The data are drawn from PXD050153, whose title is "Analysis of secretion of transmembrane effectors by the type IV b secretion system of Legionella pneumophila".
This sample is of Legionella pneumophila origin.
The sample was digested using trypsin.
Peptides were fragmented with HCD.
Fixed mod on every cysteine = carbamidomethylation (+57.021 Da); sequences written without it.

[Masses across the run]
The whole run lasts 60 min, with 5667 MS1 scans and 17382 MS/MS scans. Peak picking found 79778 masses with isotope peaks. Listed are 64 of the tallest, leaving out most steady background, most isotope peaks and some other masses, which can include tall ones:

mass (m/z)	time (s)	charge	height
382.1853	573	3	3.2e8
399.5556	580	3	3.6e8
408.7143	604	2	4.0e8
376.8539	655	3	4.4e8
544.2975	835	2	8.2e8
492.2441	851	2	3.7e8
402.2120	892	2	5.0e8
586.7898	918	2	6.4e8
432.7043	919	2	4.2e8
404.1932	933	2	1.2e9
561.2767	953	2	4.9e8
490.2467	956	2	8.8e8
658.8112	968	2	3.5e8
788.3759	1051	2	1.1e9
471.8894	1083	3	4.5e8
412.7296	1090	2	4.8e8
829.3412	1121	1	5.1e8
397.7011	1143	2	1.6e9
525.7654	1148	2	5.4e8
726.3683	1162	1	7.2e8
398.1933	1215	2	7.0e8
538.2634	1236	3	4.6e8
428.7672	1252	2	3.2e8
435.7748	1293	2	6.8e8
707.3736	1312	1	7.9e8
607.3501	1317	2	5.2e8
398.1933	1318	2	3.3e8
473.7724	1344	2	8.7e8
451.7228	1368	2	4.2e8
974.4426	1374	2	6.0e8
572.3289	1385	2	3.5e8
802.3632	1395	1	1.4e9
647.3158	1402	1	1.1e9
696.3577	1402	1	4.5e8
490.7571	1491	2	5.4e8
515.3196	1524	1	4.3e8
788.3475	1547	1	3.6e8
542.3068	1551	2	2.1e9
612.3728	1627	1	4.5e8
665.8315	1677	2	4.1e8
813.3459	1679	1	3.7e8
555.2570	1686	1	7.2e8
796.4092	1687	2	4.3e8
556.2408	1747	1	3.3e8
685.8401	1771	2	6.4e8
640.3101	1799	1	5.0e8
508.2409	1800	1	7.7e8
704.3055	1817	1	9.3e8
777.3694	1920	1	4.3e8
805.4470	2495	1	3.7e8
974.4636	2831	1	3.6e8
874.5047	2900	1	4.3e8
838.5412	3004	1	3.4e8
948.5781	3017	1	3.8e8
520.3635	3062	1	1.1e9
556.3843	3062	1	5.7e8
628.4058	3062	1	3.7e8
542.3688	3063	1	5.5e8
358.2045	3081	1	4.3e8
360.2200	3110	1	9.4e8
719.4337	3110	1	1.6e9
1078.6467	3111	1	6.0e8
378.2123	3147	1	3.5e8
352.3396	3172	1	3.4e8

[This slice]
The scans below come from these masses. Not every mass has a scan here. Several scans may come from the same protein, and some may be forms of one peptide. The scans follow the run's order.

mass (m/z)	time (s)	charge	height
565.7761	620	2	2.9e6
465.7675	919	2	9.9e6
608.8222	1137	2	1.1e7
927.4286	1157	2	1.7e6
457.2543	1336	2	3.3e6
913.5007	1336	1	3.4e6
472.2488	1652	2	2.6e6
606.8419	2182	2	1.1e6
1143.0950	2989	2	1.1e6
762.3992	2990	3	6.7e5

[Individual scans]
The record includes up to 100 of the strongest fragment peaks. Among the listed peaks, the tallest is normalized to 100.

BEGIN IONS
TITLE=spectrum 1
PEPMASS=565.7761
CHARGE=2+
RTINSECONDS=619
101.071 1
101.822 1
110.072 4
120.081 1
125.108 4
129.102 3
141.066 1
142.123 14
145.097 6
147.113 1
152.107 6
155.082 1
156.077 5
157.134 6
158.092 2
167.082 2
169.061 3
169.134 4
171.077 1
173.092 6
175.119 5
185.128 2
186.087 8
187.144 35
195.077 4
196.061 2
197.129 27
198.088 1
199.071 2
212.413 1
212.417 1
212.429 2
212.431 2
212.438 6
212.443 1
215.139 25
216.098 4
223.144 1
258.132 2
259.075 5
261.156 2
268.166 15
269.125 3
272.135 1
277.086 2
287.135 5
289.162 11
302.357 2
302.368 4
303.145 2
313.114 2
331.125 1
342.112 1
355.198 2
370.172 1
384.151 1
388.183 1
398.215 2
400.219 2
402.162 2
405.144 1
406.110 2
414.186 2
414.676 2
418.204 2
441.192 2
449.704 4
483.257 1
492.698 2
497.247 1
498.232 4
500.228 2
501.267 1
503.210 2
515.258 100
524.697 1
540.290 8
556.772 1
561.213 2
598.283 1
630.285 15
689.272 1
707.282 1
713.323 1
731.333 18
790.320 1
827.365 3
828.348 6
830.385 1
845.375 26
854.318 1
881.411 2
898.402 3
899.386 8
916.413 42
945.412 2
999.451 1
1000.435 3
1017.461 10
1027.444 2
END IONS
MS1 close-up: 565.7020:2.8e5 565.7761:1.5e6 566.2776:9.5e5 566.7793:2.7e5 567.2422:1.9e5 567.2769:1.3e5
Peak identities:
| m/z | ion |
|---|---|
| 145.097 | TA-28 internal |
| 155.082 | TA-18 internal |
| 158.092 | y1-17 |
| 173.092 | TA internal |
| 175.119 | y1 |
| 186.087 | AN internal |
| 187.144 | a2 |
| 197.129 | b2-18 |
| 198.088 | NT-18 internal |
| 215.139 | b2 |
| 216.098 | NT internal |
| 268.166 | b3-18 |
| 269.125 | TAN-18 internal |
| 272.135 | y2-17 |
| 287.135 | TAN internal |
| 289.162 | y2 |
| 313.114 | NTD-18 internal |
| 331.125 | NTD internal |
| 388.183 | TANT internal |
| 400.219 | b4 |
| 402.162 | ANTD internal |
| 414.186 | y7-18^2 |
| 414.676 | y7-17^2 |
| 418.204 | y3 |
| 449.704 | y8-18^2 |
| 483.257 | b5-18 |
| 497.247 | y4-18 |
| 498.232 | y4-17 |
| 500.228 | y9-18^2 |
| 501.267 | b5 |
| 515.258 | y4 |
| 556.772 | prec-18^2 |
| 598.283 | b6-18 |
| 630.285 | y5 |
| 713.323 | y6-18 |
| 731.333 | y6 |
| 827.365 | y7-18 |
| 828.348 | y7-17 |
| 845.375 | y7 |
| 898.402 | y8-18 |
| 899.386 | y8-17 |
| 916.413 | y8 |
| 999.451 | y9-18 |
| 1000.435 | y9-17 |
| 1017.461 | y9 |
Putative peptide: LTANTDPENR
Chance of being right: 0.99
Runners-up: none in contention
Source protein: Effector protein MavE (mavE, Q5ZT21)

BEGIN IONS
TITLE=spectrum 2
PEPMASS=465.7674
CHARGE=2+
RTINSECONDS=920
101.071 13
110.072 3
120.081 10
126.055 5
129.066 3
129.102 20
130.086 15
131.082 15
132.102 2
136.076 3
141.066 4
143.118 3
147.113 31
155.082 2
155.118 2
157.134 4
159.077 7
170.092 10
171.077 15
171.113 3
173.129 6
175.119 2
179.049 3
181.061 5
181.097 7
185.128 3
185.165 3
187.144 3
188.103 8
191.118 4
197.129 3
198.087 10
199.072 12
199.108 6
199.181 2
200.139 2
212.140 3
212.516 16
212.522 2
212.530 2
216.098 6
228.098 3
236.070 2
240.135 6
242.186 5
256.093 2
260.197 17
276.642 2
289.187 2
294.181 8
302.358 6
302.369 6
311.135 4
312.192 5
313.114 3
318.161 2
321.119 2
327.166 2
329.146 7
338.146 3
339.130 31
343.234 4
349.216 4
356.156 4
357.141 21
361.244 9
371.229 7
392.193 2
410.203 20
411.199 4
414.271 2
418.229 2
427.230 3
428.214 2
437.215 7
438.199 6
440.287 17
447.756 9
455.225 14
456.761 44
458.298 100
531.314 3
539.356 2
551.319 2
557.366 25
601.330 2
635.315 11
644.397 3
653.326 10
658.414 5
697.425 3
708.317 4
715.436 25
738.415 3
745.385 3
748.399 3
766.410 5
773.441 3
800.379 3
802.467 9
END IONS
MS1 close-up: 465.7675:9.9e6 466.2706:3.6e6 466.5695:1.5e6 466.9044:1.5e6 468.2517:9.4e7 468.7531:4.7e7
Peak identities:
| m/z | ion |
|---|---|
| 101.071 | a1 |
| 129.102 | y1-18 |
| 130.086 | y1-17 |
| 147.113 | y1 |
| 171.113 | PT-28 internal |
| 181.097 | PT-18 internal |
| 188.103 | a2 |
| 197.129 | VP internal |
| 198.087 | b2-18 |
| 199.072 | b2-17 |
| 199.108 | PT internal |
| 216.098 | b2 |
| 242.186 | y2-18 |
| 256.093 | b3-17 |
| 260.197 | y2 |
| 294.181 | PTL-18 internal |
| 312.192 | PTL internal |
| 343.234 | y3-18 |
| 349.216 | y7-18^2 |
| 356.156 | b4-18 |
| 357.141 | b4-17 |
| 361.244 | y3 |
| 440.287 | y4-18 |
| 455.225 | b5-18 |
| 456.761 | prec-18^2 |
| 458.298 | y4 |
| 539.356 | y5-18 |
| 557.366 | y5 |
| 653.326 | b7-18 |
| 658.414 | y6 |
| 697.425 | y7-18 |
| 715.436 | y7 |
| 766.410 | b8-18 |
| 802.467 | y8 |
Putative peptide: QSGTVPTLK
Chance of being right: 0.99
Runners-up: none in contention
Source protein: Lysosomal dipeptide transporter MFSD1 (C3928_03930, A0A2S6F3D6)
Further peaks fit a co-eluting peptide: ASEIIEAAK [z=2] - b2 159.077, y3 289.187, y4 418.229, y5 531.314, y6 644.397, y7 773.441

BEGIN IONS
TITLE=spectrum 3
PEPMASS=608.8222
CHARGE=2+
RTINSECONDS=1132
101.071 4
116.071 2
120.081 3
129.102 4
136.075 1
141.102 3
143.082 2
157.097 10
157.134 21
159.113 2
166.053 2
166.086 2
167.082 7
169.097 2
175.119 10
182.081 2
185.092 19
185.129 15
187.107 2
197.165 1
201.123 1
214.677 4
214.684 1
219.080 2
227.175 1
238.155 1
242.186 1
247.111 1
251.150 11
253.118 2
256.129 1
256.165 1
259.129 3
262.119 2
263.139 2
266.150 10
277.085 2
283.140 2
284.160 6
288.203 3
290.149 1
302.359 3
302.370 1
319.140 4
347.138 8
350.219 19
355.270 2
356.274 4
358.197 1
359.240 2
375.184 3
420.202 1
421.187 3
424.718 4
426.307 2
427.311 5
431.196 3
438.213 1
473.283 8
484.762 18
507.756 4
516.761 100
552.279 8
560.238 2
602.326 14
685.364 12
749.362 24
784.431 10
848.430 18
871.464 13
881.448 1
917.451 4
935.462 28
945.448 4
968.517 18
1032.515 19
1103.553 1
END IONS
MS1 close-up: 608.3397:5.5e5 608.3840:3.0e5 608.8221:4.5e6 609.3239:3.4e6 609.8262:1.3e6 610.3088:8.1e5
Peak identities:
| m/z | ion |
|---|---|
| 141.102 | AP-28 internal |
| 157.097 | PS-28 internal |
| 157.134 | a2 |
| 159.113 | SV-28 internal |
| 167.082 | PS-18 internal |
| 169.097 | AP internal |
| 175.119 | y1 |
| 185.092 | PS internal |
| 185.129 | b2 |
| 187.107 | SV internal |
| 247.111 | VM(ox) internal |
| 256.129 | APS internal |
| 266.150 | PSV-18 internal |
| 277.085 | M(ox)E internal |
| 284.160 | PSV internal |
| 288.203 | y2 |
| 359.240 | y3 |
| 375.184 | y6^2 |
| 424.718 | y7^2 |
| 431.196 | PSVM(ox) internal |
| 473.283 | y4 |
| 484.762 | y9-64^2 |
| 507.756 | y9-18^2 |
| 516.761 | y9^2 |
| 552.279 | y10^2 |
| 560.238 | PSVM(ox)E internal |
| 602.326 | y5 |
| 685.364 | y6-64 |
| 749.362 | y6 |
| 784.431 | y7-64 |
| 848.430 | y7 |
| 871.464 | y8-64 |
| 917.451 | y8-18 |
| 935.462 | y8 |
| 968.517 | y9-64 |
| 1032.515 | y9 |
| 1103.553 | y10 |
Putative peptide: IAPSVM(ox)ENALR
Chance of being right: 0.99
Runners-up: none in contention
Source protein: Lysosomal dipeptide transporter MFSD1 (C3928_03930, A0A2S6F3D6)

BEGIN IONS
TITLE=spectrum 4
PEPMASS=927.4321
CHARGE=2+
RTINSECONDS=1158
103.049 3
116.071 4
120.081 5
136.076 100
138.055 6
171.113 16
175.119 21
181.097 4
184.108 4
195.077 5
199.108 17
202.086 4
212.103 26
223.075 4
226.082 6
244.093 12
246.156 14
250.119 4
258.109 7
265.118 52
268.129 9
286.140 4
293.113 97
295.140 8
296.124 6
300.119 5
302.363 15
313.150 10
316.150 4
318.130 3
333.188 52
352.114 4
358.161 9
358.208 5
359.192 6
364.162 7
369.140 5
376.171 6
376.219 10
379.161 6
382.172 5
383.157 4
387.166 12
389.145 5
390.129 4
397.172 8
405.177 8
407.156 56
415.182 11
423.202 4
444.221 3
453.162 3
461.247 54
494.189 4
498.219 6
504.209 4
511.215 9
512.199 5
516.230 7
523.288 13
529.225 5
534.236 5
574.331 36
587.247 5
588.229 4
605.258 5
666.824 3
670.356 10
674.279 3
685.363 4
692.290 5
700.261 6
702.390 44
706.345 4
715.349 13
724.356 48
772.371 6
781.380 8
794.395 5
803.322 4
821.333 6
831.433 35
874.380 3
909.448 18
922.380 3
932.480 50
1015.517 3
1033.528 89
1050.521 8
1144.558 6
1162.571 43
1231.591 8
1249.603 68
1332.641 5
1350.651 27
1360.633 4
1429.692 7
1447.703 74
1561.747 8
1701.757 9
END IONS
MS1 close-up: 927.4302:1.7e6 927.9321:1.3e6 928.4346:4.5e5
Peak identities:
| m/z | ion |
|---|---|
| 136.076 | immonium Y |
| 171.113 | PT-28 internal |
| 175.119 | y1 |
| 181.097 | PT-18 internal |
| 184.108 | NP-28 internal |
| 199.108 | PT internal |
| 212.103 | NP internal |
| 226.082 | EN-18 internal |
| 244.093 | EN internal |
| 246.156 | y2 |
| 258.109 | EQ internal |
| 265.118 | a2 |
| 268.129 | PTS-18 internal |
| 286.140 | PTS internal |
| 293.113 | b2 |
| 295.140 | NPT-18 internal |
| 300.119 | TSE-18 internal |
| 313.150 | NPT internal |
| 318.130 | TSE internal |
| 333.188 | y3 |
| 379.161 | a3 |
| 389.145 | b3-18 |
| 390.129 | b3-17 |
| 407.156 | b3 |
| 415.182 | PTSE internal |
| 444.221 | y4-17 |
| 461.247 | y4 |
| 504.209 | b4 |
| 516.230 | PTSET internal |
| 574.331 | y5 |
| 587.247 | b5-18 |
| 588.229 | b5-17 |
| 605.258 | b5 |
| 666.824 | y12-18^2 |
| 674.279 | b6-18 |
| 685.363 | y6-17 |
| 692.290 | b6 |
| 702.390 | y6 |
| 715.349 | y13-18^2 |
| 724.356 | y13^2 |
| 772.371 | y14-18^2 |
| 781.380 | y14^2 |
| 803.322 | b7-18 |
| 821.333 | b7 |
| 831.433 | y7 |
| 922.380 | b8 |
| 932.480 | y8 |
| 1015.517 | y9-18 |
| 1033.528 | y9 |
| 1144.558 | y10-18 |
| 1162.571 | y10 |
| 1231.591 | y11-18 |
| 1249.603 | y11 |
| 1332.641 | y12-18 |
| 1350.651 | y12 |
| 1429.692 | y13-18 |
| 1447.703 | y13 |
| 1561.747 | y14 |
Putative peptide: YENPTSETTEQIQSAR
Chance of being right: 0.99
Runners-up: none in contention
Source protein: Effector protein MavE (mavE, Q5ZT21)

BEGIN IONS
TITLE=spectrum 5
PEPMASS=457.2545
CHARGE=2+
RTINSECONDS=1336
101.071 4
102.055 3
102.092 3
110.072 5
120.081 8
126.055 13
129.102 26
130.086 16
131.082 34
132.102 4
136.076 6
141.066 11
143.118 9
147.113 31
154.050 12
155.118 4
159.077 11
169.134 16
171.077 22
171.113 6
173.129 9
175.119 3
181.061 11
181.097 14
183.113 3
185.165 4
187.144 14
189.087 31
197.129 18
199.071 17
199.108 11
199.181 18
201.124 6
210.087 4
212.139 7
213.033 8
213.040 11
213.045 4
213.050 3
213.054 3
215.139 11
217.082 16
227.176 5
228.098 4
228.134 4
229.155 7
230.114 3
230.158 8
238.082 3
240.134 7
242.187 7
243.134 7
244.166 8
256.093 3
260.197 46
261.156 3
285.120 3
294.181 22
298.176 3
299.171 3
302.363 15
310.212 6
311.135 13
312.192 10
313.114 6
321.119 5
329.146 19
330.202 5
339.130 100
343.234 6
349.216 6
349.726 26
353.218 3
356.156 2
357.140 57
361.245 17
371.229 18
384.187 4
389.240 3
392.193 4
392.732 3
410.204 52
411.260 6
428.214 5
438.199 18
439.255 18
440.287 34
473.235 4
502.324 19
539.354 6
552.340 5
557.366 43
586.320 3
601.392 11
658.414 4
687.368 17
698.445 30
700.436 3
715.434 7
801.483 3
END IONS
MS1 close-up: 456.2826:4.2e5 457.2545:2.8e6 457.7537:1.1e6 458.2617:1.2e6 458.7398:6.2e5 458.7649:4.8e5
Against scan 2, the neutral mass is about 17.03 Da lighter. Shared peaks include that scan's y1, y2, y3, y5, y6 and y7. Moved by the same mass: that scan's b2 to 199.071.
Peak identities:
| m/z | ion |
|---|---|
| 101.071 | immonium Q |
| 129.102 | y1-18 |
| 130.086 | y1-17 |
| 147.113 | y1 |
| 171.077 | a2 |
| 181.061 | b2-18 |
| 199.071 | b2 |
| 228.098 | a3 |
| 238.082 | b3-18 |
| 242.187 | y2-18 |
| 256.093 | b3 |
| 260.197 | y2 |
| 294.181 | PTL-18 internal |
| 298.176 | TVP internal |
| 312.192 | PTL internal |
| 329.146 | a4 |
| 339.130 | b4-18 |
| 343.234 | y3-18 |
| 349.216 | y7-18^2 |
| 357.140 | b4 |
| 361.245 | y3 |
| 392.732 | y8-18^2 |
| 411.260 | VPTL internal |
| 438.199 | b5-18 |
| 440.287 | y4-18 |
| 539.354 | y5-18 |
| 557.366 | y5 |
| 658.414 | y6 |
| 715.434 | y7 |
Putative peptide: (pyro)-QSGTVPTLK
Chance of being right: 0.99
Runners-up: none in contention
Source protein: Lysosomal dipeptide transporter MFSD1 (C3928_03930, A0A2S6F3D6)

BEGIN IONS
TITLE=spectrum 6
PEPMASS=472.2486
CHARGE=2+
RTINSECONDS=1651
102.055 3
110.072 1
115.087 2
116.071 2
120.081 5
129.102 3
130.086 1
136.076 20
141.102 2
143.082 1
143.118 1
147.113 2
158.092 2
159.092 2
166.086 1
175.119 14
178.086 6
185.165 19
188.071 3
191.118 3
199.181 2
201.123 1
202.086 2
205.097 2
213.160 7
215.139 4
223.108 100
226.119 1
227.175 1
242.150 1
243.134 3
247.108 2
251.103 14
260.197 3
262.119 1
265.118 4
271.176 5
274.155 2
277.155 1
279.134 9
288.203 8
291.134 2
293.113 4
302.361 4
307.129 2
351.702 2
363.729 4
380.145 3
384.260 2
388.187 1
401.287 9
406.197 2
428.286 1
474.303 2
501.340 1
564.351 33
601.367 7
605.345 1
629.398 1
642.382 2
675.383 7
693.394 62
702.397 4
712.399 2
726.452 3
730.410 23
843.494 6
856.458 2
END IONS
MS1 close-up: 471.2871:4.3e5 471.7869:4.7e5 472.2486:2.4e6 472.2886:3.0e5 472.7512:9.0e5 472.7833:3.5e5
Peak identities:
| m/z | ion |
|---|---|
| 102.055 | immonium E |
| 136.076 | immonium Y |
| 158.092 | y1-17 |
| 175.119 | y1 |
| 199.181 | LL-28 internal |
| 223.108 | a2 |
| 227.175 | LL internal |
| 251.103 | b2 |
| 265.118 | YE-28 internal |
| 271.176 | y2-17 |
| 277.155 | YL internal |
| 288.203 | y2 |
| 293.113 | YE internal |
| 380.145 | b3 |
| 384.260 | y3-17 |
| 388.187 | EYL-18 internal |
| 401.287 | y3 |
| 406.197 | EYL internal |
| 564.351 | y4 |
| 675.383 | y5-18 |
| 693.394 | y5 |
| 856.458 | y6 |
Putative peptide: SYEYLLR
Chance of being right: 0.99
Runners-up: none in contention
Source protein: Lysosomal dipeptide transporter MFSD1 (C3928_03930, A0A2S6F3D6)

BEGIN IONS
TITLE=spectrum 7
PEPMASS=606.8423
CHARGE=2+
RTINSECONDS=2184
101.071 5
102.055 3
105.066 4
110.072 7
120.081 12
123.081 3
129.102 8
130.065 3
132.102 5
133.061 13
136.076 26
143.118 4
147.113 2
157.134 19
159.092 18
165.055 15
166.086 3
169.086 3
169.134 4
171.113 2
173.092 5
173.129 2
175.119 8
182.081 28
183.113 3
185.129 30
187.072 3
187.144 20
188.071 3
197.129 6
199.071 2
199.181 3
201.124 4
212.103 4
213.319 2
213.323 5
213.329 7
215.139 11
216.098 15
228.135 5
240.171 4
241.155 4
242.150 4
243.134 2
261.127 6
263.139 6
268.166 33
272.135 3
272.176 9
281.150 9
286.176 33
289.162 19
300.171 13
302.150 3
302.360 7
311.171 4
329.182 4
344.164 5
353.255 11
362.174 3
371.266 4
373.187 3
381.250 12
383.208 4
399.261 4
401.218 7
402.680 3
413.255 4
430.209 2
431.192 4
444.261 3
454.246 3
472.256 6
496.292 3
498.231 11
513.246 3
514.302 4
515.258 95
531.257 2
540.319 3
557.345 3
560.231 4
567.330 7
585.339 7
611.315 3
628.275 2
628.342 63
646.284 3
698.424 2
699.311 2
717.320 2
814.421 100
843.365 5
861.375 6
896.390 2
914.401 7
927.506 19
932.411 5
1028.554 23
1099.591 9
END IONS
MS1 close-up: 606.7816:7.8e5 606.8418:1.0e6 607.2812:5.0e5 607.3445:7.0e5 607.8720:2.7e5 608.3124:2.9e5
Peak identities:
| m/z | ion |
|---|---|
| 102.055 | immonium E |
| 157.134 | a2 |
| 159.092 | immonium W |
| 173.092 | AT internal |
| 175.119 | y1 |
| 185.129 | b2 |
| 187.144 | TL-28 internal |
| 197.129 | TL-18 internal |
| 215.139 | TL internal |
| 268.166 | b3-18 |
| 272.135 | y2-17 |
| 272.176 | LW-28 internal |
| 286.176 | b3 |
| 289.162 | y2 |
| 300.171 | LW internal |
| 371.266 | a4 |
| 381.250 | b4-18 |
| 383.208 | TLW-18 internal |
| 399.261 | b4 |
| 401.218 | TLW internal |
| 413.255 | LWL internal |
| 472.256 | ATLW internal |
| 498.231 | y4-17 |
| 514.302 | TLWL internal |
| 515.258 | y4 |
| 557.345 | a5 |
| 567.330 | b5-18 |
| 585.339 | b5 |
| 611.315 | y5-17 |
| 628.342 | y5 |
| 698.424 | b6 |
| 814.421 | y6 |
| 927.506 | y7 |
| 1028.554 | y8 |
| 1099.591 | y9 |
Putative peptide: IATLWLPENR
Chance of being right: 0.99
Runners-up: none in contention
Source protein: Lysosomal dipeptide transporter MFSD1 (C3928_03930, A0A2S6F3D6)

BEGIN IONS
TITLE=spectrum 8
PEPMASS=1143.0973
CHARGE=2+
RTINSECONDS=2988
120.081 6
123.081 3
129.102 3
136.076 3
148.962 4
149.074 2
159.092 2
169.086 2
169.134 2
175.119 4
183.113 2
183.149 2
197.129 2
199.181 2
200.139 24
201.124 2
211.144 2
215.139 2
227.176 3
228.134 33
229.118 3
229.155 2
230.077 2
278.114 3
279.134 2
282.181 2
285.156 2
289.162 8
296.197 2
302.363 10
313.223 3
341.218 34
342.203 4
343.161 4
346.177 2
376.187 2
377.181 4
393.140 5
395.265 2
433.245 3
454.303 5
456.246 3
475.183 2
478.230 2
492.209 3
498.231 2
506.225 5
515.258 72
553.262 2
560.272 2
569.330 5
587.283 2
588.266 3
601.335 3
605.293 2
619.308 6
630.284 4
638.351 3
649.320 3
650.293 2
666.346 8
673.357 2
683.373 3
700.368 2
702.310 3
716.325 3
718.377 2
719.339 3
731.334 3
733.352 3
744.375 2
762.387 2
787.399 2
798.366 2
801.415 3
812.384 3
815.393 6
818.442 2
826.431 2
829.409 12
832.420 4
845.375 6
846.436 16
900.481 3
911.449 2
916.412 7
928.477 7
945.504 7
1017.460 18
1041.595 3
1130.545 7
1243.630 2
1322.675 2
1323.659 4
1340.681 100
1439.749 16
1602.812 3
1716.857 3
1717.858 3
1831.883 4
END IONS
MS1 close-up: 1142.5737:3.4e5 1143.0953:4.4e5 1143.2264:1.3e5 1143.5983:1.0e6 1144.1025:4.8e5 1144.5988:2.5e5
Compared with scan 1, the neutral mass is about 1154.64 Da heavier. Shared peaks include scan 1's y1, y2, y4, y5, y6, y7, y8 and y9.
Peak identities:
| m/z | ion |
|---|---|
| 136.076 | immonium Y |
| 169.134 | VP-28 internal |
| 175.119 | y1 |
| 183.149 | PL-28 internal |
| 197.129 | VP internal |
| 199.181 | IL-28 internal |
| 200.139 | a2 |
| 201.124 | LD-28 internal |
| 211.144 | PL internal |
| 215.139 | LT internal |
| 227.176 | IL internal |
| 228.134 | b2 |
| 229.118 | LD internal |
| 230.077 | DN internal |
| 278.114 | NY internal |
| 289.162 | y2 |
| 313.223 | a3 |
| 341.218 | b3 |
| 342.203 | LLD internal |
| 343.161 | LDN internal |
| 377.181 | NYV internal |
| 393.140 | DNY internal |
| 454.303 | b4 |
| 456.246 | LLDN internal |
| 492.209 | DNYV internal |
| 498.231 | y4-17 |
| 506.225 | LDNY internal |
| 515.258 | y4 |
| 569.330 | b5 |
| 630.284 | y5 |
| 666.346 | b6-17 |
| 683.373 | b6 |
| 731.334 | y6 |
| 818.442 | a7 |
| 829.409 | b7-17 |
| 845.375 | y7 |
| 846.436 | b7 |
| 916.412 | y8 |
| 928.477 | b8-17 |
| 945.504 | b8 |
| 1017.460 | y9 |
| 1130.545 | y10 |
| 1243.630 | y11 |
| 1322.675 | y12-18 |
| 1323.659 | y12-17 |
| 1340.681 | y12 |
| 1439.749 | y13 |
| 1602.812 | y14 |
| 1716.857 | y15 |
| 1717.858 | y15 isotope |
| 1831.883 | y16 |
Putative peptide: NILLDNYVPLLTANTDPENR
Chance of being right: 0.99
Runners-up: none in contention
Source protein: Effector protein MavE (mavE, Q5ZT21)

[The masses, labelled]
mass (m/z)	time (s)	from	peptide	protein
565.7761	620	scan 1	LTANTDPENR	mavE
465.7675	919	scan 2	QSGTVPTLK	Lysosomal dipeptide transporter MFSD1 (A0A2S6F3D6)
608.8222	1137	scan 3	IAPSVM(ox)ENALR	Lysosomal dipeptide transporter MFSD1 (A0A2S6F3D6)
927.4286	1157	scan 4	YENPTSETTEQIQSAR	mavE
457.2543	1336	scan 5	(pyro)-QSGTVPTLK	Lysosomal dipeptide transporter MFSD1 (A0A2S6F3D6)
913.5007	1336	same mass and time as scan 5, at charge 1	(pyro)-QSGTVPTLK	Lysosomal dipeptide transporter MFSD1 (A0A2S6F3D6)
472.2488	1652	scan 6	SYEYLLR	Lysosomal dipeptide transporter MFSD1 (A0A2S6F3D6)
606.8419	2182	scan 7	IATLWLPENR	Lysosomal dipeptide transporter MFSD1 (A0A2S6F3D6)
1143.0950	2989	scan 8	NILLDNYVPLLTANTDPENR	mavE
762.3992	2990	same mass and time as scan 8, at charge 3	NILLDNYVPLLTANTDPENR	mavE

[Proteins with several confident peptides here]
- Scans 1, 4 and 8: 3 peptides of Effector protein MavE (mavE, Q5ZT21). These scans cover residues 115-150 of its 208 residues.
- Scans 2, 3, 5, 6 and 7: 4 peptides of Lysosomal dipeptide transporter MFSD1 (C3928_03930, A0A2S6F3D6). These scans cover residues 25-42, 127-136 and 199-207 of its 430 residues.